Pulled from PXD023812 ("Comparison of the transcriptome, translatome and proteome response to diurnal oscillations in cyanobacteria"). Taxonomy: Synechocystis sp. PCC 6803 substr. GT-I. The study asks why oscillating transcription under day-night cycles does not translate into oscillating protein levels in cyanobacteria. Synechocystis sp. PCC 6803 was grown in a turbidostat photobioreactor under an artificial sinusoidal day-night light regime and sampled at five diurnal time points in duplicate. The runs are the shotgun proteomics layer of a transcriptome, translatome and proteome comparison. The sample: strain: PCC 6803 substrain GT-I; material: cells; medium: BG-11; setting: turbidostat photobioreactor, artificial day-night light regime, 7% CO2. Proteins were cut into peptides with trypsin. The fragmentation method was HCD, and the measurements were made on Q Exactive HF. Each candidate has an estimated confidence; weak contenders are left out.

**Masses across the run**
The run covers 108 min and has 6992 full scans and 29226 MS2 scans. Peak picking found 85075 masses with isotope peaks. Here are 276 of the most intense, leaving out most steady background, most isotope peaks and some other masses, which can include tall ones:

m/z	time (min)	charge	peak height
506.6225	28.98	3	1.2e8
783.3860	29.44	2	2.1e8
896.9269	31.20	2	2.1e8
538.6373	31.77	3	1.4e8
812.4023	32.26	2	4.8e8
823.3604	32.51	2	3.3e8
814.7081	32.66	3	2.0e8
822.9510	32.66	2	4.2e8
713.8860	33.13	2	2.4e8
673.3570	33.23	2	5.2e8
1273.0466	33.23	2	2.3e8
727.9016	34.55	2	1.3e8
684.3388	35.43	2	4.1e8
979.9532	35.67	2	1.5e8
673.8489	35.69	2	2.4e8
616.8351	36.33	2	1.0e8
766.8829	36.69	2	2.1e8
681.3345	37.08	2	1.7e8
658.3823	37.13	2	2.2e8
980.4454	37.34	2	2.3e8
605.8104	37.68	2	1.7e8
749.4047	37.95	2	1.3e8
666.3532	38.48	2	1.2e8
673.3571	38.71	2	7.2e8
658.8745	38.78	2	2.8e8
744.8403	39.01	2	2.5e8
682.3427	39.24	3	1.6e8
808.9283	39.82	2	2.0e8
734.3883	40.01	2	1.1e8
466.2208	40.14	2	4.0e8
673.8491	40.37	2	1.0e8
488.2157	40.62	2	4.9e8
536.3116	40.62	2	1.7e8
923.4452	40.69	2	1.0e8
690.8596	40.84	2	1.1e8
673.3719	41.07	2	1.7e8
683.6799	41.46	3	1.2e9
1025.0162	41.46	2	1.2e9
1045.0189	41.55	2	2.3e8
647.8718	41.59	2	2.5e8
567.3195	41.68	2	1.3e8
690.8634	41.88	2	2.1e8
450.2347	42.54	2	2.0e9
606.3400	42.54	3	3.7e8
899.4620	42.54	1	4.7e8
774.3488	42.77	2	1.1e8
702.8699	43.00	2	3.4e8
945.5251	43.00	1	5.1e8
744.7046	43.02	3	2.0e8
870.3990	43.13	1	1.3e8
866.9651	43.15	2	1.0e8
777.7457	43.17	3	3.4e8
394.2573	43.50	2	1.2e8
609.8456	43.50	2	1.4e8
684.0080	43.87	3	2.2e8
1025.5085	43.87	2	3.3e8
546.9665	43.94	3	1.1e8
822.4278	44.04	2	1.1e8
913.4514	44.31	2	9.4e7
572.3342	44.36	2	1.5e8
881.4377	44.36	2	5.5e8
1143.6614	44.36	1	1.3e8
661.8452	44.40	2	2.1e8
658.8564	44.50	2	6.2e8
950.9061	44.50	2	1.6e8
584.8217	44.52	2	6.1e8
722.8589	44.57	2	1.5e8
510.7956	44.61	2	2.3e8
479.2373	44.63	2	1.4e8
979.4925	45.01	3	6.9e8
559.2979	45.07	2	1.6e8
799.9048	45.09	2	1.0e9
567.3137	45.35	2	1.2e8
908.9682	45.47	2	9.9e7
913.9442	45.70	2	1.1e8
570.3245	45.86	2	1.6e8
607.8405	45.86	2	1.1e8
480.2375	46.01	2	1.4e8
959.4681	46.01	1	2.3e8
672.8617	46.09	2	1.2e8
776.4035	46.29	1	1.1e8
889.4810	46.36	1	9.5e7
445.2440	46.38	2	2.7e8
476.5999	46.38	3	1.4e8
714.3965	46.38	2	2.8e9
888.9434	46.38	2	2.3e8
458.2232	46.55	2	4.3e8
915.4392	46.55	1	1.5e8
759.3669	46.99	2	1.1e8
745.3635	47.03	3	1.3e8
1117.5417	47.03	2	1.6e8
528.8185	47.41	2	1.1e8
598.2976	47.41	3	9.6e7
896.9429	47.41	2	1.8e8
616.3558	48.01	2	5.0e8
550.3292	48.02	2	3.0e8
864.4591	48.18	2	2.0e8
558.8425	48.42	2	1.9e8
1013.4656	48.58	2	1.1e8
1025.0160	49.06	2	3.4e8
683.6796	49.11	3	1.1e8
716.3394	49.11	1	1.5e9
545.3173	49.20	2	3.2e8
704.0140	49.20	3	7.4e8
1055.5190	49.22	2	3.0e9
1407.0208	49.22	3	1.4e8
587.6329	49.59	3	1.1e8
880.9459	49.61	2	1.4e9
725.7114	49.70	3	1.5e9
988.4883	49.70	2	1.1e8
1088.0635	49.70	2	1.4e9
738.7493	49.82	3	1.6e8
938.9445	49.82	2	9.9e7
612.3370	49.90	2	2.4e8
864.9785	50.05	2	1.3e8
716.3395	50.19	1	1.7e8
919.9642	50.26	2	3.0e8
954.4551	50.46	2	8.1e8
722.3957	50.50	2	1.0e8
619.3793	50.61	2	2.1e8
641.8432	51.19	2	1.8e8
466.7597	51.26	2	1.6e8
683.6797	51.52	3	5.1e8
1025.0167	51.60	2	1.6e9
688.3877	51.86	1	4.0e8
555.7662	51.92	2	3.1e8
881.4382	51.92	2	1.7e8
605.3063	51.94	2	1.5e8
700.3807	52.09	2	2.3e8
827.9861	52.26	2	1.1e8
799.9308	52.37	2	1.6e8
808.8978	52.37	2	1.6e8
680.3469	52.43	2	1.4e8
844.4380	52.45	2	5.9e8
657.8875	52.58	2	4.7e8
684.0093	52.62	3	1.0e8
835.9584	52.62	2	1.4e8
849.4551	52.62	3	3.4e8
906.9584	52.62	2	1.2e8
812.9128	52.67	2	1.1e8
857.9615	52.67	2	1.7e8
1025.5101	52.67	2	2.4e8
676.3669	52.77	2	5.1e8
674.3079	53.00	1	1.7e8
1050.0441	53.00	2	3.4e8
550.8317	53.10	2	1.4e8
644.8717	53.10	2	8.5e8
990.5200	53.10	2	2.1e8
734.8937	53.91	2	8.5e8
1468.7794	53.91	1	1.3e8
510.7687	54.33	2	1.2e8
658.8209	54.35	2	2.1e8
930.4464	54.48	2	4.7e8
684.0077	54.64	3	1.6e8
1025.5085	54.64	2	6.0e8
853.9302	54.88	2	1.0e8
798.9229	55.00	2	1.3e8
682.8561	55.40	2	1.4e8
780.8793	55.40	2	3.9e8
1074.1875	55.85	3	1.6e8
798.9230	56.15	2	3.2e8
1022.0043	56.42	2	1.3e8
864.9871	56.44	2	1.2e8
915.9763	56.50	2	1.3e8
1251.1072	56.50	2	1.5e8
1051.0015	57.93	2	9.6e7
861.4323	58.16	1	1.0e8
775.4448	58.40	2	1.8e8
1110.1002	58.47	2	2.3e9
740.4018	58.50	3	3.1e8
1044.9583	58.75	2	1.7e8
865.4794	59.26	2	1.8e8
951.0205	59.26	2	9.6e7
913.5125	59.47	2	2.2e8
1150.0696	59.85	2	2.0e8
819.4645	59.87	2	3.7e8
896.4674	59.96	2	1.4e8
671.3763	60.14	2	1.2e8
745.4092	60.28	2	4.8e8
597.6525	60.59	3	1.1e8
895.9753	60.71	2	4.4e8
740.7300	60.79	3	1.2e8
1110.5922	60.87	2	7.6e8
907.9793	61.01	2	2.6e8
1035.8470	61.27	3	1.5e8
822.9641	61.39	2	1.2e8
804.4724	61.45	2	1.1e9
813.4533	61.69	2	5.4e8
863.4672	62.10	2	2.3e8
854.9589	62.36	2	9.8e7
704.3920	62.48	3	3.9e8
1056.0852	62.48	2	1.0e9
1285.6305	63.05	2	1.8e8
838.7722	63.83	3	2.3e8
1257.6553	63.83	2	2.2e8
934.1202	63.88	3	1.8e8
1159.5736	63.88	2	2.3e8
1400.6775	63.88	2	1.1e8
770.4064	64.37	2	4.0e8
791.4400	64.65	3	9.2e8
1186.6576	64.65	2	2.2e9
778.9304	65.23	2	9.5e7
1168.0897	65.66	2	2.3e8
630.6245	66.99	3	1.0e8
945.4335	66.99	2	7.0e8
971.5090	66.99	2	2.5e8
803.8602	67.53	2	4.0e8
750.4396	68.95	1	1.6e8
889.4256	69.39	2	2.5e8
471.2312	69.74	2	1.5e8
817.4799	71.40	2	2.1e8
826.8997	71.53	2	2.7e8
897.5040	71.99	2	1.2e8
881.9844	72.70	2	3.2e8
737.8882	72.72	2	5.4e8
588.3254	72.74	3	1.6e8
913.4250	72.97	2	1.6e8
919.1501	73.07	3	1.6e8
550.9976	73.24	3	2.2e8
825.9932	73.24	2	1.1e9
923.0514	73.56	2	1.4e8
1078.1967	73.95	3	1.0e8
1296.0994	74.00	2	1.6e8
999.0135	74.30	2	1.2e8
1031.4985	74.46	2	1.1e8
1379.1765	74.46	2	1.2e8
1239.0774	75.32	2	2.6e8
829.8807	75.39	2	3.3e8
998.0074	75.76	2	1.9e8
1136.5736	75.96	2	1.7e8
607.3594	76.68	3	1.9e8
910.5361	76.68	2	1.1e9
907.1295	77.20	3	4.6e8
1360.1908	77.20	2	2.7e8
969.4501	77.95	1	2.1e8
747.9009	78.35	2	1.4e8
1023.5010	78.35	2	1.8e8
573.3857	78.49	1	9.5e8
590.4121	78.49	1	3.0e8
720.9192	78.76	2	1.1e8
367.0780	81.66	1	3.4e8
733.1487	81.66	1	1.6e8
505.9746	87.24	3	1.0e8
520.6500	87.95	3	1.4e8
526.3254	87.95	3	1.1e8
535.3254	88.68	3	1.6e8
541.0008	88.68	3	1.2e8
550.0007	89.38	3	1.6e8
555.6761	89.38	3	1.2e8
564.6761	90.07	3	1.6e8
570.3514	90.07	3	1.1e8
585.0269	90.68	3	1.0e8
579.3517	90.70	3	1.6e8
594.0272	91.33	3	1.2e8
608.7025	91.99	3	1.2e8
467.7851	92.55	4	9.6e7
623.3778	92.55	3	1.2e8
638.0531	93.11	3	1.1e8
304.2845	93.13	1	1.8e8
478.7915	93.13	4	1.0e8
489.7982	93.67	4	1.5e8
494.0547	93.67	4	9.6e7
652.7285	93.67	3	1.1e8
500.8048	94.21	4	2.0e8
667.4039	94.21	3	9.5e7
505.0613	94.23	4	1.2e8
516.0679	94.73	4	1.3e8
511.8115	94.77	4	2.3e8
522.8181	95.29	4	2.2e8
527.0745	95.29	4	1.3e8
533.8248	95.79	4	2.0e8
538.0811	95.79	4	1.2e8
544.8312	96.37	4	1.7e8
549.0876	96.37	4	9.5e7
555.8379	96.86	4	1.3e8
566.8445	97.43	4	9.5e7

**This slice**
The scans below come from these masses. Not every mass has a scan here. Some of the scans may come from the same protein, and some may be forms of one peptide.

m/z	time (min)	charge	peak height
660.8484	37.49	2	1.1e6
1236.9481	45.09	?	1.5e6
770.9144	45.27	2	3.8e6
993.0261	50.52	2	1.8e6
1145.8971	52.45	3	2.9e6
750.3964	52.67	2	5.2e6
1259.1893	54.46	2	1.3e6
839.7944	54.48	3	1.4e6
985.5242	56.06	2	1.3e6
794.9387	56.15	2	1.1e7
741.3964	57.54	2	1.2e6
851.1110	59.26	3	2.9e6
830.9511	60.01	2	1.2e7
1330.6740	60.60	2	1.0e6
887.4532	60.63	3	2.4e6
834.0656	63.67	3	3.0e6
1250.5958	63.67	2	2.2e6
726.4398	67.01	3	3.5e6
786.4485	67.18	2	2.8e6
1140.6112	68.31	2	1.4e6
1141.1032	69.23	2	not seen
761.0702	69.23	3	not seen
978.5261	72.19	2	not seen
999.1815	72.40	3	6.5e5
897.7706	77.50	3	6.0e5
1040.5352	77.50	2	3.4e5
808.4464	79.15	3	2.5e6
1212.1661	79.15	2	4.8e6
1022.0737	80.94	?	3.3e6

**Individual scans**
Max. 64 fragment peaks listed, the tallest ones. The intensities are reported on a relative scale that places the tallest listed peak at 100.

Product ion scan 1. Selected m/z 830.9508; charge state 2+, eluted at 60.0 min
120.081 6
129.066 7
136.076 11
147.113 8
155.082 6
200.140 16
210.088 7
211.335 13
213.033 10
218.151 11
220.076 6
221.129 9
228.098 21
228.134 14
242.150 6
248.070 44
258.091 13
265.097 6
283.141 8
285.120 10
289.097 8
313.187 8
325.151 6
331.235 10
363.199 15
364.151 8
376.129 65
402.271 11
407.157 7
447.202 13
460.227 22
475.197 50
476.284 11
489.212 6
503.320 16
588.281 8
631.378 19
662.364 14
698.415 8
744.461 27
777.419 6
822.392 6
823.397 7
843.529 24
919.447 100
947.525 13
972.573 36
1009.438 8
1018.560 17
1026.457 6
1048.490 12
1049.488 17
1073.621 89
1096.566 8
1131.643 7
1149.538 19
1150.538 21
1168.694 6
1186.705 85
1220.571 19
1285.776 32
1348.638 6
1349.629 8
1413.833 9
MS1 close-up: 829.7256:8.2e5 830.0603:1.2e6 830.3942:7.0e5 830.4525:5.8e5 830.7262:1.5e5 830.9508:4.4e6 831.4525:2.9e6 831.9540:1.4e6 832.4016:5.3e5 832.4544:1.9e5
Matched peaks: 147.11 y1, 200.14 y2-H2O, 218.15 y2, 220.08 a2, 228.13 QV internal, 242.15 IQ internal, 248.07 b2, 289.10 C(cam)Q internal, 331.24 y3, 376.13 b3, 402.27 y4, 447.20 a4, 475.20 b4, 503.32 y5, 588.28 b5, 631.38 y6, 698.42 y13-H2O++, 744.46 y7, 843.53 y8, 972.57 y9, 1073.62 y10, 1168.69 y11-H2O, 1186.71 y11, 1285.78 y12, 1413.83 y13
Best candidate: SC(cam)QVLTEVIQTALAK, probability 0.99
Protein: Gamma-glutamyl phosphate reductase 1 (proA1, P54902)
Likely co-fragmented peptide: GSTLNFGDYALQATEPC(cam)WITSR/3 at m/z 829.72, with 363.20 y3, 476.28 y4, 662.36 y5, 822.39 y6, 919.45 y7, 1026.46 b10, 1048.49 y8, 1149.54 y9, 1220.57 y10, 1348.64 y11

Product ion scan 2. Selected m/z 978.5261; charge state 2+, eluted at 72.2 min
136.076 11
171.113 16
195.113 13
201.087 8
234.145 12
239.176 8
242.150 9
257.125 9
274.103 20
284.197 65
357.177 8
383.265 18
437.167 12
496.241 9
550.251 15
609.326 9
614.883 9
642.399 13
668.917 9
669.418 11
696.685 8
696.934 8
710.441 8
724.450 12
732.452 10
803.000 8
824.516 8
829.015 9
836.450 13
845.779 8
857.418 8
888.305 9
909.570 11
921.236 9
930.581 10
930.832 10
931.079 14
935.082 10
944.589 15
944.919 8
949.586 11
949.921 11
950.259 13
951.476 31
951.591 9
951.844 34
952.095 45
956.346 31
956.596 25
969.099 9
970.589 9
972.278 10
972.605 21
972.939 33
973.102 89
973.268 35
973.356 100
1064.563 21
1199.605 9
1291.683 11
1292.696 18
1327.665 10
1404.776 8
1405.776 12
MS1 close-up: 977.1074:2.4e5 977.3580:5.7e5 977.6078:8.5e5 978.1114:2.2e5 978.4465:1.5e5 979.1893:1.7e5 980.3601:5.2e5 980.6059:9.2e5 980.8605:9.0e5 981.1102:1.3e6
Matched peaks: 136.08 Y immonium, 234.15 y2, 274.10 b3, 437.17 b4, 496.24 y4, 550.25 b5, 609.33 y5, 836.45 y7, 951.48 y8, 1064.56 y9, 1291.68 y11, 1292.70 y11 isotope, 1404.78 y12, 1405.78 y12 isotope
Best candidate: SGEYLLNLIN(deam)NILDFSK as its M+2 isotope, probability 0.80
Protein: Circadian input-output histidine kinase CikA (sll1672, P72791), if the peptide is right

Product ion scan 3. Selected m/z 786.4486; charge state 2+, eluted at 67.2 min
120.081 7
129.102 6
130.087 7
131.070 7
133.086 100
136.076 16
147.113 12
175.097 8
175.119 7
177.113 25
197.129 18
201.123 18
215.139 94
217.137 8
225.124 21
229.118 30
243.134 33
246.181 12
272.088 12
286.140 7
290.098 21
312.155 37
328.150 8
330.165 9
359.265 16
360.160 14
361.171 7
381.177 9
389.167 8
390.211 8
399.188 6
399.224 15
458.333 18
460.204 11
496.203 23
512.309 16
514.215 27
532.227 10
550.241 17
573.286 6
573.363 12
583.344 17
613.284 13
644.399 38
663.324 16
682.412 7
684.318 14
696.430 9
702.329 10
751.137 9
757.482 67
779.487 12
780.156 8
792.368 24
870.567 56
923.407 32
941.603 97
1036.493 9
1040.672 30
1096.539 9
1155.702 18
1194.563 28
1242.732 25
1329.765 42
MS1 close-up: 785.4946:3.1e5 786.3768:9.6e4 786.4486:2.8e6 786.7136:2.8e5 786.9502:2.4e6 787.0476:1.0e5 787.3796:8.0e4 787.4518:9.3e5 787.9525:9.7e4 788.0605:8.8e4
Matched peaks: 129.10 y1-H2O, 130.09 y1-NH3, 147.11 y1, 201.12 LS internal, 215.14 a2, 225.12 b2-H2O, 243.13 b2, 246.18 y2, 272.09 SSD-H2O internal, 286.14 DVA internal, 290.10 SSD internal, 312.16 b3-H2O, 330.17 b3, 359.27 y3, 389.17 SSDV internal, 399.19 b4-H2O, 399.22 DVAI internal, 458.33 y4, 514.22 b5-H2O, 532.23 b5, 573.36 y5, 613.28 b6-H2O, 644.40 y6, 684.32 b7-H2O, 702.33 b7, 757.48 y7, 870.57 y8, 941.60 y9, 1040.67 y10, 1155.70 y11, 1242.73 y12, 1329.77 y13
Best candidate: ELSSDVAILADVLVK, probability 0.99
Protein: Photosystem I biogenesis protein BtpA (btpA, P72966)

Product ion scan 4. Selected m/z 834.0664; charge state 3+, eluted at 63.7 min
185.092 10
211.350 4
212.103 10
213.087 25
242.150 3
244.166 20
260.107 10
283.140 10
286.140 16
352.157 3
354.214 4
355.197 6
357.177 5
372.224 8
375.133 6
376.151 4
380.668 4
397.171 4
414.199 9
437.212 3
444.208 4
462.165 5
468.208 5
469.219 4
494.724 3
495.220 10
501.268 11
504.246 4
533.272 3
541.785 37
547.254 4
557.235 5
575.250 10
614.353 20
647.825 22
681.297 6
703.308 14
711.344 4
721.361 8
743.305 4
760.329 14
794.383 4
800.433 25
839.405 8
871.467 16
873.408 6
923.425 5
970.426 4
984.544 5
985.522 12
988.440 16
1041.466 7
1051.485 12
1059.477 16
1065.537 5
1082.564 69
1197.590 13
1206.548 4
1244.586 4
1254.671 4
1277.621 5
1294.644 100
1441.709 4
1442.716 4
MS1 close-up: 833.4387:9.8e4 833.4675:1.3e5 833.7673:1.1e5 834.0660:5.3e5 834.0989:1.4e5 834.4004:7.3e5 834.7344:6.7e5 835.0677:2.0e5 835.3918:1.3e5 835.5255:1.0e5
Matched peaks: 185.09 PD-CO internal, 212.10 PN internal, 213.09 PD internal, 242.15 LQ internal, 244.17 y2, 260.11 b2, 283.14 PNA internal, 286.14 GLD internal, 354.21 y3-H2O, 355.20 y3-NH3, 357.18 GLDA internal, 372.22 y3, 375.13 b3, 414.20 QGLD internal, 444.21 QDSL internal, 462.17 b4, 469.22 PNAW internal, 495.22 PDPNA internal, 501.27 y4, 533.27 y9-NH3++, 541.79 y9++, 547.25 a5, 557.24 b5-H2O, 575.25 b5, 614.35 y5, 647.83 y11++, 681.30 PDPNAW internal, 703.31 b6, 711.34 PNAWLE internal, 721.36 y12++, 743.31 b7-NH3, 760.33 b7, 800.43 y6, 871.47 y7, 873.41 b8, 970.43 b9-H2O, 988.44 b9, 1041.47 b10-H2O, 1059.48 b10, 1065.54 y9-NH3, 1082.56 y9, 1197.59 y10, 1206.55 b11, 1277.62 y11-NH3, 1294.64 y11, 1441.71 y12, 1442.72 y12 isotope
Best candidate: MQDSLQGLDAFPDPNAWLEQPK, probability 0.99
Protein: Slr1944 protein (slr1944, P74506)

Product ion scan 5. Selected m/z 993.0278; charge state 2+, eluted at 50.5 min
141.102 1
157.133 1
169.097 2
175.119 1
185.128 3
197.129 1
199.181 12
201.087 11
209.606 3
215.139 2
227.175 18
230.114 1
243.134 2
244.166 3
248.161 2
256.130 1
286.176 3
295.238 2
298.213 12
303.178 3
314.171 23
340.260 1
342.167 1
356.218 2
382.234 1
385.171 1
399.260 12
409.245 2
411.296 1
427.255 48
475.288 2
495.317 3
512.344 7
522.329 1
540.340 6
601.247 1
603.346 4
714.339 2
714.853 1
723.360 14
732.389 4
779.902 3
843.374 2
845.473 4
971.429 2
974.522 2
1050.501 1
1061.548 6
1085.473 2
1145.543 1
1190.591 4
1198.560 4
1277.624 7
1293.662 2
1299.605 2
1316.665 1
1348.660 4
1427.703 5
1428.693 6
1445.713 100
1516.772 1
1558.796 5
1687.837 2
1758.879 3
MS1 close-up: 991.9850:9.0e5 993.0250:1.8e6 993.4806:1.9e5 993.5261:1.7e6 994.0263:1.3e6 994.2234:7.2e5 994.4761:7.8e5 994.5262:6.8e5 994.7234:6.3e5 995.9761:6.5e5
Matched peaks: 141.10 PA-CO internal, 157.13 IA-CO internal, 169.10 PA internal, 185.13 IA internal, 197.13 LT-H2O internal, 199.18 a2, 201.09 AE internal, 215.14 LT internal, 227.18 b2, 243.13 EI internal, 248.16 y2, 256.13 PAS internal, 298.21 b3, 314.17 IAE internal, 385.17 PASE internal, 399.26 a4, 409.25 b4-H2O, 427.26 b4, 475.29 y4, 512.34 a5, 522.33 b5-H2O, 540.34 b5, 601.25 PASESE internal, 603.35 y5, 714.85 y13-NH3++, 723.36 y13++, 732.39 y6, 779.90 y14++, 845.47 y7, 974.52 y8, 1061.55 y9, 1190.59 y10, 1277.62 y11, 1348.66 y12, 1427.70 y13-H2O, 1428.69 y13-NH3, 1445.71 y13, 1558.80 y14, 1687.84 y15, 1758.88 y16
Best candidate: LIAEIPASESELEQNLTK, probability 0.99
Protein: Circadian input-output histidine kinase CikA (sll1672, P72791)

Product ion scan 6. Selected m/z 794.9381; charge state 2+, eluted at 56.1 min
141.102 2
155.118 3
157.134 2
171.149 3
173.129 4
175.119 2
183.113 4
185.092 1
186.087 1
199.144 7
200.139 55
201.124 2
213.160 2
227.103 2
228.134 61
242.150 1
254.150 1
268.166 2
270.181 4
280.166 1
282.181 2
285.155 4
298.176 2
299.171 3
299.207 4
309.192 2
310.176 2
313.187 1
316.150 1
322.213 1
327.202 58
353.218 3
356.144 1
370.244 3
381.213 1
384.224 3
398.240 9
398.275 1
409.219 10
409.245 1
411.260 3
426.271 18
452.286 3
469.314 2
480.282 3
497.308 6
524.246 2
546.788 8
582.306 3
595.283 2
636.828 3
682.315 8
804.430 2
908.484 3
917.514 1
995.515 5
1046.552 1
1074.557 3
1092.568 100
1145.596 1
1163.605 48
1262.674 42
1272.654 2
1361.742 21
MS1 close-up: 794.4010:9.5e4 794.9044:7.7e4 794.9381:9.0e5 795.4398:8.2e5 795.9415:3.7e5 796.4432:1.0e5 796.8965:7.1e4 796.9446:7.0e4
Matched peaks: 171.15 VV-CO internal, 173.13 SI-CO internal, 175.12 y1, 183.11 SI-H2O internal, 185.09 PS internal, 199.14 VV internal, 200.14 a2, 201.12 SI internal, 213.16 IV internal, 228.13 b2, 268.17 VAP internal, 270.18 VVA internal, 280.17 PSI-H2O internal, 298.18 PSI internal, 299.21 a3, 309.19 b3-H2O, 310.18 b3-NH3, 327.20 b3, 398.28 a4, 409.22 y3, 409.25 b4-NH3, 411.26 PSIL internal, 426.27 b4, 469.31 a5, 480.28 b5-NH3, 497.31 b5, 524.25 y4, 546.79 y10++, 582.31 y11++, 595.28 y5, 682.32 y6, 908.48 y8, 995.52 y9, 1074.56 y10-H2O, 1092.57 y10, 1145.60 y11-H2O, 1163.61 y11, 1262.67 y12, 1361.74 y13
Best candidate: NIVVAPSILSADFSR, probability 0.99
Protein: Ribulose-phosphate 3-epimerase (rpe, P74061)

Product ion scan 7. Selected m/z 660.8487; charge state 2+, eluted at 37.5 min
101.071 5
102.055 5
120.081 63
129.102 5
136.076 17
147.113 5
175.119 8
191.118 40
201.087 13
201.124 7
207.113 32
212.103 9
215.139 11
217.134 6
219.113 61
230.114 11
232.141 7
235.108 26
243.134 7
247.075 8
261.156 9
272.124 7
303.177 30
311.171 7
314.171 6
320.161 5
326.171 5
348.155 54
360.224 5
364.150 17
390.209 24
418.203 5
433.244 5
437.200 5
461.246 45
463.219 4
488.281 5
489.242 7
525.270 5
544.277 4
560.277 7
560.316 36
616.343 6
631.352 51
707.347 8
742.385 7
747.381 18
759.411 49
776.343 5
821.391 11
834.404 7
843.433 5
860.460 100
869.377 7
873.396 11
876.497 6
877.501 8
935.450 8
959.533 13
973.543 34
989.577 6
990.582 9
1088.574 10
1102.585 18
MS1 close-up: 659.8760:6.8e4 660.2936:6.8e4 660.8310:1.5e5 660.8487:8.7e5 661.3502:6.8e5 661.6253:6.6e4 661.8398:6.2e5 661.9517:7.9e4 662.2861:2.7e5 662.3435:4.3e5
Matched peaks: 101.07 Q immonium, 102.06 E immonium, 120.08 F immonium, 175.12 y1, 191.12 a2, 201.09 AE internal, 212.10 TQ-H2O internal, 215.14 LT internal, 219.11 b2, 230.11 TQ internal, 232.14 y2, 243.13 EL internal, 314.17 AEL internal, 320.16 a3, 348.16 b3, 390.21 y4, 544.28 b5-H2O, 560.32 y6, 631.35 y7, 742.39 y8-NH3, 759.41 y8, 843.43 b8-NH3, 973.54 y10, 1102.59 y11
Best candidate: FAELTQAVAGTGR, probability 0.99
Protein: Protein translocase subunit SecD (secD, Q55610)
Likely co-fragmented peptide: AYEVLMQQVNK/2 at m/z 661.84, with 147.11 y1, 235.11 b2, 261.16 y2, 360.22 y3, 364.15 b3, 463.22 b4, 488.28 y4, 616.34 y5, 707.35 b6, 747.38 y6, 959.53 y8, 1088.57 y9

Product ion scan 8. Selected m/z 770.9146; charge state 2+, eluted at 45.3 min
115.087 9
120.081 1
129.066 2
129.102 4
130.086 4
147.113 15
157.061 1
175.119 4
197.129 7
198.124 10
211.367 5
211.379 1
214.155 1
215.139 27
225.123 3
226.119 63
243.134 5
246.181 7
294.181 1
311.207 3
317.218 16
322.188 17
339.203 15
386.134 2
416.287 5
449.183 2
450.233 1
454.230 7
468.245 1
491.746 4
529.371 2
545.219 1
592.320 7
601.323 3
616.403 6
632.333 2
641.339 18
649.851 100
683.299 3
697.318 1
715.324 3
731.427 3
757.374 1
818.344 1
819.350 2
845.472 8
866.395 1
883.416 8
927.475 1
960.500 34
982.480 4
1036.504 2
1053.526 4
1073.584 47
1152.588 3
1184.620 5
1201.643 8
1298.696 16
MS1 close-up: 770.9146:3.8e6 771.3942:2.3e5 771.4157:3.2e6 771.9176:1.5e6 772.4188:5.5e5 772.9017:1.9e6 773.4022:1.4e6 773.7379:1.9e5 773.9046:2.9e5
Matched peaks: 129.10 y1-H2O, 130.09 y1-NH3, 147.11 y1, 198.12 PQ-CO internal, 215.14 a2, 225.12 b2-H2O, 226.12 PQ internal, 243.13 b2, 246.18 y2, 317.22 y3, 339.20 IPQ internal, 416.29 y4, 450.23 b4-H2O, 454.23 PQID internal, 468.25 b4, 529.37 y5, 592.32 y11-H2O++, 601.32 y11++, 616.40 y6, 641.34 y12-NH3++, 649.85 y12++, 683.30 PQIDND internal, 731.43 y7, 845.47 y8, 960.50 y9, 1073.58 y10, 1184.62 y11-NH3, 1201.64 y11, 1298.70 y12
Best candidate: EIPQIDNDSLVAVK, probability 0.99
Protein: Protein translocase subunit SecD (secD, Q55610)

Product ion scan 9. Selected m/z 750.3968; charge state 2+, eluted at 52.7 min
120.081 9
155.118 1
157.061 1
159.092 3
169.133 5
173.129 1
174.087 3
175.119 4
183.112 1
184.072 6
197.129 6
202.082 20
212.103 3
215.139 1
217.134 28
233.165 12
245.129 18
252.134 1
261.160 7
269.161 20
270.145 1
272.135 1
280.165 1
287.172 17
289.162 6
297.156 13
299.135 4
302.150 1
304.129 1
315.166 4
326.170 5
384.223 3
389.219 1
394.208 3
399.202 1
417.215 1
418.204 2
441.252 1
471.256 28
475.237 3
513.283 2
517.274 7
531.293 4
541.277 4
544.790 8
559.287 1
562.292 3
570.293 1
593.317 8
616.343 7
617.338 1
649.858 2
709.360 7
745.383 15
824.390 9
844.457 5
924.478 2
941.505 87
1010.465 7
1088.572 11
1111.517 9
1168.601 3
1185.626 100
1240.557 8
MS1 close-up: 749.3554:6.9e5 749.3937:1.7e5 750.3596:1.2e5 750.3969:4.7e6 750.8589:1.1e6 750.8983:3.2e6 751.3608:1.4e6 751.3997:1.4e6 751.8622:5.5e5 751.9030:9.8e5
Matched peaks: 120.08 F immonium, 169.13 PV-CO internal, 174.09 a3, 175.12 y1, 184.07 b3-H2O, 197.13 PV internal, 202.08 b3, 217.13 PF-CO internal, 245.13 PF internal, 272.14 y2-NH3, 287.17 a4, 289.16 y2, 297.16 b4-H2O, 315.17 b4, 326.17 PVE internal, 394.21 b5-H2O, 418.20 y3, 441.25 PFPV internal, 471.26 y8++, 517.27 y4, 531.29 a6, 541.28 b6-H2O, 544.79 y9++, 559.29 b6, 570.29 PFPVE internal, 593.32 y10++, 616.34 y5, 649.86 y11++, 745.38 y6, 844.46 y7, 924.48 y8-NH3, 941.51 y8, 1088.57 y9, 1168.60 y10-NH3, 1185.63 y10
Best candidate: GGSLPFPVEVVENR, probability 0.99
Protein: Protein translocase subunit SecD (secD, Q55610)

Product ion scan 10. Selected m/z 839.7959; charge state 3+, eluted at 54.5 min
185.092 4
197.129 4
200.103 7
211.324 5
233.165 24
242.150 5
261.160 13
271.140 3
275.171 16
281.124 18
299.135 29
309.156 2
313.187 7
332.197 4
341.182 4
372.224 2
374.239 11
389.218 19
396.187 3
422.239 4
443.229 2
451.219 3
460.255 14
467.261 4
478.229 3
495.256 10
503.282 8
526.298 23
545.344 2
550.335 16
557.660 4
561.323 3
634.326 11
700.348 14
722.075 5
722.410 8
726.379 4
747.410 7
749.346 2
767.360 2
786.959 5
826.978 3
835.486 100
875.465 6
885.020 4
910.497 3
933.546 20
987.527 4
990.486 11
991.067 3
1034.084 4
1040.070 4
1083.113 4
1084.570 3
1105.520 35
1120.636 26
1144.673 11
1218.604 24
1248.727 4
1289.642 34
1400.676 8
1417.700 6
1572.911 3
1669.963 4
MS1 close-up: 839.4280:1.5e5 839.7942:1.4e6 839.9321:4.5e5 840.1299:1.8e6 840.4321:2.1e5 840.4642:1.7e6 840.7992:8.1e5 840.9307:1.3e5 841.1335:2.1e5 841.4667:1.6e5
Matched peaks: 275.17 y2, 281.12 PSN-H2O internal, 299.14 PSN internal, 309.16 PPN internal, 372.22 y3, 396.19 PSNP internal, 422.24 PPNL internal, 451.22 b4, 495.26 PSNPV internal, 526.30 y5, 550.34 PPNLK internal, 722.08 y21+++, 722.41 y21+++ isotope, 726.38 y7, 749.35 b7, 786.96 y15++, 826.98 y16-NH3++, 835.49 y16++, 885.02 y17++, 910.50 y9, 933.55 y18++, 1034.08 y20++, 1120.64 y11, 1248.73 y12, 1572.91 y15, 1669.96 y16
Best candidate: (pyro)-QEIPSNPVPPNLKPLALAEPGPQK, probability 0.99
Protein: Slr1944 protein (slr1944, P74506)
Likely co-fragmented peptide: FLQALDDQLMEVGAK/2 at m/z 839.43, with 261.16 b2, 374.24 y4, 389.22 b3, 460.26 b4, 503.28 y5, 634.33 y6, 747.41 y7, 875.47 y8, 990.49 y9, 1105.52 y10, 1218.60 y11, 1289.64 y12, 1417.70 y13

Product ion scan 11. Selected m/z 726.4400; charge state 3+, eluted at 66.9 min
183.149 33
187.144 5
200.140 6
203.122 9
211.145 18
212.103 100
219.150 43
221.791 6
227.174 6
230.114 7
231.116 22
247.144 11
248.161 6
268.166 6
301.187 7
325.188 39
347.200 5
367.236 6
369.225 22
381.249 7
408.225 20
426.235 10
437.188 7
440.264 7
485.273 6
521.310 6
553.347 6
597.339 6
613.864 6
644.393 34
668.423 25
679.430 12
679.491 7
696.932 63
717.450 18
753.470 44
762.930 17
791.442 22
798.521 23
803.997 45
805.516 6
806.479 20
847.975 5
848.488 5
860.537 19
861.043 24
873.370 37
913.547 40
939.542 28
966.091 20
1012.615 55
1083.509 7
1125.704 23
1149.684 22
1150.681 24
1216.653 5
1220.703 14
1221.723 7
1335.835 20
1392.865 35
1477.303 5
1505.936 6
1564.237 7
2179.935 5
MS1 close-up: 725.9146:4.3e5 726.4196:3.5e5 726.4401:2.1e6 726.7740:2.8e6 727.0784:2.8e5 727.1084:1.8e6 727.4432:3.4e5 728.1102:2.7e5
Matched peaks: 183.15 PL-CO internal, 211.15 PL internal, 212.10 PN internal, 219.15 a2, 227.17 LI internal, 247.14 b2, 248.16 y2, 268.17 IGP internal, 325.19 PNI internal, 381.25 IGPL internal, 426.24 PNIT internal, 644.39 y18+++, 668.42 y12++, 696.93 y13++, 753.47 y14++, 798.52 y7, 804.00 y15++, 860.54 y16++, 861.04 y16++ isotope, 913.55 y8, 939.54 b9, 966.09 y18++, 1012.62 y9, 1125.70 y10, 1335.84 y12, 1392.87 y13, 1505.94 y14
Best candidate: FVPNITIGPLIVDAIRPLTK, probability 0.99
Protein: Ribulose-phosphate 3-epimerase (rpe, P74061)

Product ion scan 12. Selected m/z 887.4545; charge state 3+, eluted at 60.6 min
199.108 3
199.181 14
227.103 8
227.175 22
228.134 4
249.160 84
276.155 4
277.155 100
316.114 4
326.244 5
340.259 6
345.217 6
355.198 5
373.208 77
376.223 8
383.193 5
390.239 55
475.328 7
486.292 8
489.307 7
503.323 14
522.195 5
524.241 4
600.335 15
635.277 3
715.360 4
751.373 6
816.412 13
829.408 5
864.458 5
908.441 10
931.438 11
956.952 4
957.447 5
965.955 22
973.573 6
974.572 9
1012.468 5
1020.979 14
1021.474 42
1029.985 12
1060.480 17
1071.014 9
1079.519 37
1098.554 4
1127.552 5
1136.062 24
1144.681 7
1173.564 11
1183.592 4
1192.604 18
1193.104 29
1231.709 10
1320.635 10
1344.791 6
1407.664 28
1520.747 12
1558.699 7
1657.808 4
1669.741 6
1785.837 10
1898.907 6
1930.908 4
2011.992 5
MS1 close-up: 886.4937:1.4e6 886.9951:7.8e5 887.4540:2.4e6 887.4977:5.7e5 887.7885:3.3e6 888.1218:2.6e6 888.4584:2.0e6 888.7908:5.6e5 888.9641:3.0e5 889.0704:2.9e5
Matched peaks: 199.11 PE-CO internal, 199.18 LL-CO internal, 227.10 PE internal, 227.18 LL internal, 228.13 VQ internal, 249.16 a2, 276.16 y2, 277.16 b2, 326.24 LLV internal, 340.26 LLL internal, 355.20 y3-H2O, 373.21 y3, 390.24 b3, 475.33 a4, 486.29 y4, 503.32 b4, 600.34 y5, 715.36 y6, 816.41 y7, 829.41 y14++, 908.44 y16++, 931.44 y8, 956.95 y17-H2O++, 957.45 y17-NH3++, 965.96 y17++, 1020.98 y18-H2O++, 1021.47 y18-NH3++, 1029.99 y18++, 1060.48 y9, 1071.01 y19-NH3++, 1079.52 y19++, 1127.55 y20-NH3++, 1136.06 y20++, 1173.56 y10, 1183.59 y21-H2O++, 1192.60 y21++, 1193.10 b21++, 1320.64 y11, 1407.66 y12, 1520.75 y13, 1657.81 y14, 1930.91 y17
Best candidate: YLLLVQN(deam)GTHLSFLEDTDNLPEK, probability 0.99
Protein: Slr1944 protein (slr1944, P74506)

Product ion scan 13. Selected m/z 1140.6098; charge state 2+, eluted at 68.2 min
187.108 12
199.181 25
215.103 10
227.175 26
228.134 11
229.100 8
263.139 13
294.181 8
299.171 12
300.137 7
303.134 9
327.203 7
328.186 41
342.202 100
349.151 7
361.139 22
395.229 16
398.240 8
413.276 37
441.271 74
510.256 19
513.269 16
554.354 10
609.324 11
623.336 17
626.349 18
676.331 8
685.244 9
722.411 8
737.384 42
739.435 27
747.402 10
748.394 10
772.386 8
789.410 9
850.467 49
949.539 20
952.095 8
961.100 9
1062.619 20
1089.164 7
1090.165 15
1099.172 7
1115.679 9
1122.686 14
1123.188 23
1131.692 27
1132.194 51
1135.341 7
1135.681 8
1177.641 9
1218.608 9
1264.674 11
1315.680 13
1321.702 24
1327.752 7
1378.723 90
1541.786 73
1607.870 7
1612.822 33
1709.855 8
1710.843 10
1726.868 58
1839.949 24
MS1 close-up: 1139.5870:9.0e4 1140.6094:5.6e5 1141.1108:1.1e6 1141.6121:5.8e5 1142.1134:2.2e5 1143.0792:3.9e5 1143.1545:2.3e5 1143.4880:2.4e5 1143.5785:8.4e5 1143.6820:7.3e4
Matched peaks: 187.11 DV-CO internal, 199.18 a2, 215.10 DV internal, 227.18 b2, 228.13 IN internal, 294.18 y2, 299.17 INA internal, 327.20 VIN internal, 328.19 IDV internal, 342.20 b3, 349.15 NAY internal, 395.23 y3, 398.24 VINA internal, 413.28 a4, 441.27 b4, 510.26 y4, 554.35 b5, 623.34 y5, 722.41 b7-NH3, 737.38 y6, 739.44 b7, 850.47 y7, 949.54 y8, 1062.62 y9, 1177.64 y10, 1218.61 b12, 1264.67 y11, 1321.70 y12, 1378.72 y13, 1541.79 y14, 1612.82 y15, 1726.87 y16, 1839.95 y17
Best candidate: IIDVINAYGGSDLVLNLDTFK, probability 0.99
Protein: Slr1944 protein (slr1944, P74506)

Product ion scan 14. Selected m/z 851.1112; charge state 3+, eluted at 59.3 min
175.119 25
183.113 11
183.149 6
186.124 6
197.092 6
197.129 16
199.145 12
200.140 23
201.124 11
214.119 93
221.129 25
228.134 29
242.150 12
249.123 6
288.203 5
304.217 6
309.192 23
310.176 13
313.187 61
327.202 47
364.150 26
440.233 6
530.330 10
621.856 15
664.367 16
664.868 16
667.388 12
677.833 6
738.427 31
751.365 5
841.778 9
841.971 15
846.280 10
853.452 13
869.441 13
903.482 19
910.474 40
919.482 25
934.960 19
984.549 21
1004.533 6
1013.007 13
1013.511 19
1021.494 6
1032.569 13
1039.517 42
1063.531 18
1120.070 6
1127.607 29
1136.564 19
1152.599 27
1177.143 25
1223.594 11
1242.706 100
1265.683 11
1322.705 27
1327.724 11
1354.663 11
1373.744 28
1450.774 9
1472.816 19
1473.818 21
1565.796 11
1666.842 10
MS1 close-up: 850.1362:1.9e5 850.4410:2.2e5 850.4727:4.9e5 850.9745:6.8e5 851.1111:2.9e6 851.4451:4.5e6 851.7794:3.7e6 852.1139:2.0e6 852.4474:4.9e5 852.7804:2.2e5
Matched peaks: 175.12 y1, 186.12 a2, 197.09 b2-NH3, 214.12 b2, 288.20 y2, 313.19 b3, 327.20 NVL internal, 530.33 y4, 667.39 y5, 738.43 y6, 853.45 y7, 869.44 y16++, 910.47 y8, 934.96 y17++, 1013.01 y19++, 1013.51 y19++ isotope, 1039.52 y9, 1063.53 y20++, 1120.07 y21++, 1152.60 y10, 1265.68 y11, 1322.71 y12, 1450.77 y13, 1565.80 y14, 1666.84 y15
Best candidate: VNVLTGVMATDQGLIEGN(deam)AHELLR, probability 0.99
Protein: Photosystem I biogenesis protein BtpA (btpA, P72966)

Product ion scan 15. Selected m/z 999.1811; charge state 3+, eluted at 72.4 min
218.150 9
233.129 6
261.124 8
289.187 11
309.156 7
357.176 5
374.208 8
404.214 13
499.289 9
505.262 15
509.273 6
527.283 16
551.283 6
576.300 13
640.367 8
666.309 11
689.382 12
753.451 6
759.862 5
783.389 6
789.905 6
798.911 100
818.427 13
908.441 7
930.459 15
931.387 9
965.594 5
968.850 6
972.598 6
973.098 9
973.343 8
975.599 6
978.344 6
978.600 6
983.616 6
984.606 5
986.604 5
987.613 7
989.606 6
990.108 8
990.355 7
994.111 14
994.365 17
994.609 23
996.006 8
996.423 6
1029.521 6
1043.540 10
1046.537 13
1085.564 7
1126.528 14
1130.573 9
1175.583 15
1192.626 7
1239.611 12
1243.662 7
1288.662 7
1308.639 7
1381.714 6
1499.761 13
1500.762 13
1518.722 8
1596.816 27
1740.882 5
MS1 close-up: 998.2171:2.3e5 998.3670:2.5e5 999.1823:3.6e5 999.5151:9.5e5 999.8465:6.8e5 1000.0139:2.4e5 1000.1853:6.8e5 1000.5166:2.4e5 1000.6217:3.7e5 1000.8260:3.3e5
Matched peaks: 218.15 y2, 289.19 y3, 309.16 PPN internal, 357.18 b4, 404.21 y4, 499.29 a6, 505.26 y5, 509.27 b6-H2O, 527.28 b6, 551.28 PPNLE internal, 576.30 y6, 640.37 b7, 666.31 PPNLED internal, 689.38 y7, 753.45 b8, 789.91 y15-H2O++, 798.91 y15++, 818.43 y8, 1046.54 y10, 1175.58 y11, 1288.66 y12, 1381.71 b15-H2O, 1499.76 y14, 1500.76 y14 isotope, 1596.82 y15, 1740.88 y17
Best candidate: GLADGIILSGWATGSPPNLEDLELATN(deam)AAK, probability 0.99
Protein: Photosystem I biogenesis protein BtpA (btpA, P72966)

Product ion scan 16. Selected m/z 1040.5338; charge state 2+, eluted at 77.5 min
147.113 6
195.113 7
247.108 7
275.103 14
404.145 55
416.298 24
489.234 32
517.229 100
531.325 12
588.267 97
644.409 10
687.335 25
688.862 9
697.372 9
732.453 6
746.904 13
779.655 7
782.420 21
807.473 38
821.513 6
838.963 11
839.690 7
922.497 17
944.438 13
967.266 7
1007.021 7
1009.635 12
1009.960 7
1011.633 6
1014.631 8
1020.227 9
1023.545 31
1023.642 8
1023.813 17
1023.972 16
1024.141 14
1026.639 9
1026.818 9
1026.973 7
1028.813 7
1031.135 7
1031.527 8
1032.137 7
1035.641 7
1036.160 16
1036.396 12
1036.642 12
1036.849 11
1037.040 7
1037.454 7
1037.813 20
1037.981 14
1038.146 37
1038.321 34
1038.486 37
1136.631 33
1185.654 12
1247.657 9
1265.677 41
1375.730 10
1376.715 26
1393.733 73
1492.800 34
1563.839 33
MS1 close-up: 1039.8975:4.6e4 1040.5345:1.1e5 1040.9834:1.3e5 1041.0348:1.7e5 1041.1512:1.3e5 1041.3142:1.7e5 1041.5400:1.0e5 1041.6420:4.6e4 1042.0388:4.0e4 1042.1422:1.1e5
Matched peaks: 147.11 y1, 247.11 a2, 275.10 b2, 404.15 b3, 416.30 y3, 489.23 a4, 517.23 b4, 531.33 y4, 588.27 b5, 644.41 y5, 687.34 b6, 688.86 y11-NH3++, 697.37 y11++, 746.90 y12++, 782.42 y13++, 807.47 y6, 838.96 y14++, 922.50 y7, 944.44 b8, 1023.55 y8, 1031.53 parent-H2O++, 1136.63 y9, 1247.66 y10-H2O, 1265.68 y10, 1375.73 y11-H2O, 1376.72 y11-NH3, 1393.73 y11, 1492.80 y12, 1563.84 y13
Best candidate: (pyro)-QYEIAVQELTDYLDRLK, probability 0.99
Protein: Slr0959 protein (slr0959, P74332)

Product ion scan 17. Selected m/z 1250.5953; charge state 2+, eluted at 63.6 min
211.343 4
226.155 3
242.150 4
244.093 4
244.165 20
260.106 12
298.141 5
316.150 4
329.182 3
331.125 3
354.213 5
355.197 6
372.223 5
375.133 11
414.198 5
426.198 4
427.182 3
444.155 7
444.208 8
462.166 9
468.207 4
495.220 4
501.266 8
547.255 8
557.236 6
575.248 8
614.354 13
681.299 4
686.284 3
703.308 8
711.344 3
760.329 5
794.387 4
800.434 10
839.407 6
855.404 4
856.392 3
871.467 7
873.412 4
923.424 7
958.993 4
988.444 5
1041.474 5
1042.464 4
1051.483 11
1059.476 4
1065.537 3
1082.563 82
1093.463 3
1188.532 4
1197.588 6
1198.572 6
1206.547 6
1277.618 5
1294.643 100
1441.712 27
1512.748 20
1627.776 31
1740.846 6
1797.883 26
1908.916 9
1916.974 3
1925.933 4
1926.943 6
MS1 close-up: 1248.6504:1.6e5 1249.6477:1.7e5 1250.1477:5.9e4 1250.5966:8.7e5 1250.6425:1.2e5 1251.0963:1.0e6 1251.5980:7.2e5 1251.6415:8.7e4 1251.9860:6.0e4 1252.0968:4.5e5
The same neutral mass as scan 4, in a different charge state and at about the same time. Recurring here: scan 4's y4, y5, y6, y7, y9, y10, y11 and y12.
Matched peaks: 226.16 y2-H2O, 242.15 LQ internal, 244.09 QD internal, 244.17 y2, 260.11 b2, 298.14 DSL-H2O internal, 316.15 DSL internal, 329.18 SLQ internal, 331.13 QDS internal, 354.21 y3-H2O, 355.20 y3-NH3, 372.22 y3, 375.13 b3, 414.20 QGLD internal, 444.16 b4-H2O, 444.21 QDSL internal, 462.17 b4, 495.22 PDPNA internal, 501.27 y4, 547.26 a5, 557.24 b5-H2O, 575.25 b5, 614.35 y5, 681.30 PDPNAW internal, 686.28 b6-NH3, 703.31 b6, 711.34 PNAWLE internal, 760.33 b7, 800.43 y6, 855.40 b8-H2O, 856.39 b8-NH3, 871.47 y7, 873.41 b8, 988.44 b9, 1041.47 b10-H2O, 1059.48 b10, 1065.54 y9-NH3, 1082.56 y9, 1188.53 b11-H2O, 1197.59 y10, 1206.55 b11, 1277.62 y11-NH3, 1294.64 y11, 1441.71 y12, 1512.75 y13, 1627.78 y14, 1740.85 y15, 1797.88 y16, 1908.92 y17-NH3, 1925.93 y17, 1926.94 y17 isotope
Best candidate: MQDSLQGLDAFPDPNAWLEQPK, probability 0.99
Protein: Slr1944 protein (slr1944, P74506)

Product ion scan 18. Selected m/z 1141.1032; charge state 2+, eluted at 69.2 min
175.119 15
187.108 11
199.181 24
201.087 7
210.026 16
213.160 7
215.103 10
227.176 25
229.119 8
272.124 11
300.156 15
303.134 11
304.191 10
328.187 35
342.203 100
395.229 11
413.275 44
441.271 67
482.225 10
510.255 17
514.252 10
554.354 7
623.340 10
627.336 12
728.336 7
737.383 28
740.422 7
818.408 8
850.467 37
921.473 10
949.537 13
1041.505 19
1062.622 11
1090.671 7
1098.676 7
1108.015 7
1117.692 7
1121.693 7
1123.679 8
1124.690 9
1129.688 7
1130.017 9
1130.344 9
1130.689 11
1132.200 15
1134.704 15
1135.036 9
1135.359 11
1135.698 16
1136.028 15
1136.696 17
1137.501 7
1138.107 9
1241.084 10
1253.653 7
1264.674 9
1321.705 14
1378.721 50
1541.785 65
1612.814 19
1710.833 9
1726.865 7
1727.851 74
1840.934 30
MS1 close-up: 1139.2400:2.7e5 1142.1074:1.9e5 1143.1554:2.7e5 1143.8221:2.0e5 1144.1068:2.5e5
Compared with scan 13, the neutral mass is about 0.99 Da heavier. Recurring here: scan 13's y7, y8, y9, y11, y12, y13, y14 and y15. Shifted by that mass: scan 13's b7 to 740.42, y16 to 1727.85, y17 to 1840.93.
Matched peaks: 187.11 DV-CO internal, 199.18 a2, 213.16 VI internal, 215.10 DV internal, 227.18 b2, 229.12 ID internal, 300.16 IN(deam)A internal, 328.19 IDV internal, 342.20 b3, 395.23 y3, 413.28 a4, 441.27 b4, 510.26 y4, 554.35 b5, 623.34 y5, 737.38 y6, 740.42 b7, 850.47 y7, 949.54 y8, 1062.62 y9, 1264.67 y11, 1321.71 y12, 1378.72 y13, 1541.79 y14, 1612.81 y15, 1710.83 y16-NH3, 1727.85 y16, 1840.93 y17
Best candidate: IIDVIN(deam)AYGGSDLVLNLDTFK, probability 0.99
Protein: Slr1944 protein (slr1944, P74506)

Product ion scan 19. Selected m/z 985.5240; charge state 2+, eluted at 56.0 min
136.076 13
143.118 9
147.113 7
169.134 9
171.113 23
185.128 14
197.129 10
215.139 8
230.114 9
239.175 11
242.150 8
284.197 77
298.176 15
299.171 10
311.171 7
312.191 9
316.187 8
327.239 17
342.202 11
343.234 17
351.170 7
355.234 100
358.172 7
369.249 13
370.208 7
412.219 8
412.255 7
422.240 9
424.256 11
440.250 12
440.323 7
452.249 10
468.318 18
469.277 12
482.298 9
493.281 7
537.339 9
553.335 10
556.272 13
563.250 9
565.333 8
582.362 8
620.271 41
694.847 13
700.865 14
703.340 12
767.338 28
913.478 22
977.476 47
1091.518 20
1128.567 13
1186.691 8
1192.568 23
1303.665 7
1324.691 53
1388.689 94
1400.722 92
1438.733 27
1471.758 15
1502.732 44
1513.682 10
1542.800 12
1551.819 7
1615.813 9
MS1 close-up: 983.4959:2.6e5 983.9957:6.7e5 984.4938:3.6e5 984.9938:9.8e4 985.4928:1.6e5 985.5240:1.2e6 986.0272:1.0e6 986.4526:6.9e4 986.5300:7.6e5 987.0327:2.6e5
Matched peaks: 143.12 a2, 147.11 y1, 169.13 PV-CO internal, 171.11 b2, 185.13 LA internal, 197.13 PV internal, 284.20 b3, 298.18 PVT internal, 299.17 AIN internal, 311.17 NPV internal, 327.24 a4, 351.17 y3, 355.23 b4, 412.22 NPVT internal, 412.26 LAIN internal, 424.26 INPV internal, 440.32 a5, 468.32 b5, 556.27 y6-CH4SO, 563.25 y5, 565.33 b6-NH3, 582.36 b6, 620.27 y6, 694.85 y13++, 703.34 y7-CH4SO, 767.34 y7, 913.48 y9-CH4SO, 977.48 y9, 1091.52 y10, 1128.57 y11-CH4SO, 1186.69 b12-NH3, 1192.57 y11, 1324.69 y13-CH4SO, 1388.69 y13, 1438.73 y14-CH4SO, 1502.73 y14, 1551.82 y15-CH4SO, 1615.81 y15
Best candidate: AVLAINPVTNPIFGPDGM(ox)K, probability 0.99
Protein: Slr1944 protein (slr1944, P74506)
Likely co-fragmented peptide: TLTIAAPGAASMQLAENALK/2 at m/z 986.03, with 215.14 b2, 316.19 b3, 1303.67 y13, 1400.72 y14, 1471.76 y15, 1542.80 y16

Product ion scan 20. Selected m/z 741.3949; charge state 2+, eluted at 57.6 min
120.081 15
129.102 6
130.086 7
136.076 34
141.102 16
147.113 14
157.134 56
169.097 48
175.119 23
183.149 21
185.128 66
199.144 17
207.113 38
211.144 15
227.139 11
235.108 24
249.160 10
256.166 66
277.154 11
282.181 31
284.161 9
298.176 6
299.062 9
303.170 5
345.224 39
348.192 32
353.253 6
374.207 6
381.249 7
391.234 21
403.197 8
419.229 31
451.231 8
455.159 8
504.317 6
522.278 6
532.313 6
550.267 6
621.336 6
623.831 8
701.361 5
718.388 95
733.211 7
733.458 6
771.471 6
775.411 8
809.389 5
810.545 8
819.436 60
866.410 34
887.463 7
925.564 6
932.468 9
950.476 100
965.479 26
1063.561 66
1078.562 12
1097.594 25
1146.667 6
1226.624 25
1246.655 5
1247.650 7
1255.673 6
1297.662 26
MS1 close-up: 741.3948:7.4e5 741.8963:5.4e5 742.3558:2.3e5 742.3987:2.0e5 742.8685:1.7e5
Matched peaks: 120.08 F immonium, 136.08 Y immonium, 157.13 a2, 175.12 y1, 185.13 b2, 249.16 YL-CO internal, 256.17 b3, 277.15 YL internal, 348.19 IAY internal, 419.23 b4, 451.23 y3, 504.32 a5, 532.31 b5, 621.34 y5, 701.36 y6-NH3, 718.39 y6, 819.44 y7, 932.47 y8-H2O, 950.48 y8, 1063.56 y9, 1226.62 y10, 1297.66 y11
Best candidate: AIAYLMTPGIFER, probability 0.99
Protein: CRISPR-associated RAMP Cmr3 (sll7089, Q6ZEA9)
Likely co-fragmented peptide: SFPAIVGTADMMLK/2 at m/z 740.88, with 147.11 y1, 235.11 b2, 391.23 y3, 403.20 b4, 522.28 y4, 809.39 y7, 866.41 y8, 965.48 y9, 1078.56 y10, 1246.66 y12

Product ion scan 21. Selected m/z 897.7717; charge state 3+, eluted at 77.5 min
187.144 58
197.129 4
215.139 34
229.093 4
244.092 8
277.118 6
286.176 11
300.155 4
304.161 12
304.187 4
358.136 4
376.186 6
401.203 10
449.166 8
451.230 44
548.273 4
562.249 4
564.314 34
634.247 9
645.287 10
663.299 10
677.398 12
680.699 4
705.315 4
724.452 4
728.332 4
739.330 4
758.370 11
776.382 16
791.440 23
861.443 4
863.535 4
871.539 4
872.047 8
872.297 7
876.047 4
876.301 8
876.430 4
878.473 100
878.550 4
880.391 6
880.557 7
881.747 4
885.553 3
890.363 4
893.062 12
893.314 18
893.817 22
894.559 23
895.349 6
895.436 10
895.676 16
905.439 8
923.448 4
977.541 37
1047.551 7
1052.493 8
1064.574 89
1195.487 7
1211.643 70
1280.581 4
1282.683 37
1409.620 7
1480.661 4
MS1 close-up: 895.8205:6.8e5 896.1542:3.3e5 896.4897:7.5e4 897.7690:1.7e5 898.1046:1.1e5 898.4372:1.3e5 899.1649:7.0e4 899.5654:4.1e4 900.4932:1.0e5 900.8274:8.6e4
Matched peaks: 187.14 a2, 197.13 b2-H2O, 215.14 b2, 229.09 NN internal, 244.09 EN internal, 277.12 FE internal, 286.18 b3, 300.16 LAD internal, 304.16 y2, 358.14 ENN internal, 376.19 FDL internal, 401.20 b4, 449.17 ADFD internal, 451.23 y3, 548.27 b5, 564.31 y4, 645.29 b6-H2O, 663.30 b6, 677.40 y5, 758.37 b7-H2O, 776.38 b7, 791.44 y6, 861.44 y7-NH3, 878.47 y7, 905.44 b8-H2O, 923.45 b8, 977.54 y8, 1047.55 y9-NH3, 1052.49 b9, 1064.57 y9, 1211.64 y10, 1280.58 b11, 1282.68 y11, 1409.62 b12, 1480.66 b13
Best candidate: TLADFDLFENNEAFSVSNLLFER, probability 0.99
Protein: Acetyl-CoA acetyltransferase (phaA, P73825)

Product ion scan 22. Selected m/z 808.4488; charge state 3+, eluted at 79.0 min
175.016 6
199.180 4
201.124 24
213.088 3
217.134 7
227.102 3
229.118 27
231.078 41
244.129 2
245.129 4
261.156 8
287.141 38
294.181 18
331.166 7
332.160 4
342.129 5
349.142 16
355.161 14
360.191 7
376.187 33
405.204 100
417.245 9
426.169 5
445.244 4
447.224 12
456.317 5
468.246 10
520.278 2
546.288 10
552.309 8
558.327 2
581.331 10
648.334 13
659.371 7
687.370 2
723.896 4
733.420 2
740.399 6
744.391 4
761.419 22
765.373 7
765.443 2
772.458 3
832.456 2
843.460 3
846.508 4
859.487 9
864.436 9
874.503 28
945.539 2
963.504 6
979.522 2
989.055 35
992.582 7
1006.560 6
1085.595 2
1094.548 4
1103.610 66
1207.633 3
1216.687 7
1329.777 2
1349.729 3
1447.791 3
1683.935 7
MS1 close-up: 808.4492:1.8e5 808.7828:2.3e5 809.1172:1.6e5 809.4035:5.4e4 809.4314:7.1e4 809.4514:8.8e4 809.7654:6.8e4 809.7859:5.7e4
Matched peaks: 201.12 a2, 217.13 PF-CO internal, 227.10 PE internal, 229.12 b2, 244.13 y2-NH3, 245.13 PF internal, 261.16 y2, 294.18 PPV internal, 332.16 PFS internal, 355.16 PEQ internal, 376.19 b3, 417.25 y4, 445.24 IPFS internal, 447.22 b4, 468.25 PEQI internal, 520.28 PPVPE internal, 546.29 y5, 552.31 y10++, 558.33 PFSLI internal, 581.33 PEQII internal, 648.33 PPVPEQ internal, 659.37 y6, 687.37 PFSLIE internal, 740.40 b7, 772.46 y7, 859.49 y8, 989.06 y18++, 1006.56 y9, 1085.60 y10-H2O, 1094.55 b10, 1103.61 y10, 1207.63 b11, 1216.69 y11, 1329.78 y12, 1683.94 y15
Best candidate: DIFAPPVPEQIIPFSLIEGVNK, probability 0.99
Protein: Slr1944 protein (slr1944, P74506)

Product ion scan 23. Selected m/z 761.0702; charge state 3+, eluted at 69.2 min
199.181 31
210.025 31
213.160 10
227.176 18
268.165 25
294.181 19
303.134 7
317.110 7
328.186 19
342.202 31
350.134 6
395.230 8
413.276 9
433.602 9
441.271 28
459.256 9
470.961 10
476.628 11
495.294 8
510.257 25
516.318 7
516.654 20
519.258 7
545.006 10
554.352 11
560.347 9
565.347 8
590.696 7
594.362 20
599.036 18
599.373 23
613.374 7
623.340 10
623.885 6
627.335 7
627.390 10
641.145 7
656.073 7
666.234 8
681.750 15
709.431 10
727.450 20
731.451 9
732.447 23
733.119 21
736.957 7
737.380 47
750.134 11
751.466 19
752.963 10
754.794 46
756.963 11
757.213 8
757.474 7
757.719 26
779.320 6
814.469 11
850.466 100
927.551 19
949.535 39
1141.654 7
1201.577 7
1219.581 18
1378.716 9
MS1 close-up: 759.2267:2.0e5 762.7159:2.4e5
The same neutral mass as scan 18, in a different charge state and at about the same time. Recurring here: scan 18's b5, y3, y4, y5, y6, y7, y8 and y13.
Matched peaks: 199.18 a2, 227.18 b2, 294.18 y2, 317.11 GGSD internal, 328.19 IDV internal, 342.20 b3, 350.13 N(deam)AY internal, 395.23 y3, 413.28 a4, 441.27 b4, 510.26 y4, 554.35 b5, 623.34 y5, 737.38 y6, 850.47 y7, 949.54 y8, 1201.58 b12-H2O, 1219.58 b12, 1378.72 y13
Best candidate: IIDVIN(deam)AYGGSDLVLNLDTFK, probability 0.90
Protein: Slr1944 protein (slr1944, P74506)

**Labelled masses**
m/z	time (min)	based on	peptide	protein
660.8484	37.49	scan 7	FAELTQAVAGTGR	secD
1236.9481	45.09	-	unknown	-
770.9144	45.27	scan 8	EIPQIDNDSLVAVK	secD
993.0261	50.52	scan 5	LIAEIPASESELEQNLTK	Circadian input-output histidine kinase CikA (P72791)
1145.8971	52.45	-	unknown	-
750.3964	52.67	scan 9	GGSLPFPVEVVENR	secD
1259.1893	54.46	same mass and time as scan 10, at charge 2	(pyro)-QEIPSNPVPPNLKPLALAEPGPQK	Slr1944 protein (P74506)
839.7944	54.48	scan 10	(pyro)-QEIPSNPVPPNLKPLALAEPGPQK	Slr1944 protein (P74506)
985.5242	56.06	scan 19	AVLAINPVTNPIFGPDGM(ox)K	Slr1944 protein (P74506)
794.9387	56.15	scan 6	NIVVAPSILSADFSR	rpe
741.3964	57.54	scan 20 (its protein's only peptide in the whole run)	AIAYLMTPGIFER	CRISPR-associated RAMP Cmr3 (Q6ZEA9) (rests on one peptide)
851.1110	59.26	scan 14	VNVLTGVMATDQGLIEGN(deam)AHELLR	btpA
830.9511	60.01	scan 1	SC(cam)QVLTEVIQTALAK	proA1
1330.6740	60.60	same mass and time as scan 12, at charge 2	YLLLVQN(deam)GTHLSFLEDTDNLPEK	Slr1944 protein (P74506)
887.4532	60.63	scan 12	YLLLVQN(deam)GTHLSFLEDTDNLPEK	Slr1944 protein (P74506)
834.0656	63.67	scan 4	MQDSLQGLDAFPDPNAWLEQPK	Slr1944 protein (P74506)
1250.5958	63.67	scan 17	MQDSLQGLDAFPDPNAWLEQPK	Slr1944 protein (P74506)
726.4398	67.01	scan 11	FVPNITIGPLIVDAIRPLTK	rpe
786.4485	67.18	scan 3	ELSSDVAILADVLVK	btpA
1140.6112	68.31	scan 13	IIDVINAYGGSDLVLNLDTFK	Slr1944 protein (P74506)
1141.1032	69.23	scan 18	IIDVIN(deam)AYGGSDLVLNLDTFK	Slr1944 protein (P74506)
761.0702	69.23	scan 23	IIDVIN(deam)AYGGSDLVLNLDTFK	Slr1944 protein (P74506)
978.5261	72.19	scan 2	SGEYLLNLIN(deam)NILDFSK as its M+2 isotope (uncertain)	Circadian input-output histidine kinase CikA (P72791), if the peptide is right
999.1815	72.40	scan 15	GLADGIILSGWATGSPPNLEDLELATN(deam)AAK	btpA
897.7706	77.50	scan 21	TLADFDLFENNEAFSVSNLLFER	phaA
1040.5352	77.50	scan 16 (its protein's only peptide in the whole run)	(pyro)-QYEIAVQELTDYLDRLK	Slr0959 protein (P74332) (rests on one peptide)
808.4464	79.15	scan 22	DIFAPPVPEQIIPFSLIEGVNK	Slr1944 protein (P74506)
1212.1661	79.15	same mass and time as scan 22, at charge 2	DIFAPPVPEQIIPFSLIEGVNK	Slr1944 protein (P74506)
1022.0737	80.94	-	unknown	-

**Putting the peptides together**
- Scans 3, 14 and 15: 3 peptides of Photosystem I biogenesis protein BtpA (btpA, P72966). These scans cover residues 118-141, 145-159 and 180-209 of its 287 residues.
- Scans 4, 10, 12, 13, 17, 18, 19, 22 and 23: 6 peptides of Slr1944 protein (slr1944, P74506). These scans cover residues 138-158, 181-204, 277-298, 393-411 and 425-469 of its 538 residues.
- Scans 6 and 11: 2 peptides of Ribulose-phosphate 3-epimerase (rpe, P74061). These scans cover residues 4-18 and 43-62 of its 230 residues.
- Scans 7, 8 and 9: 3 peptides of Protein translocase subunit SecD (secD, Q55610). These scans cover residues 48-61, 208-220 and 270-283 of its 472 residues.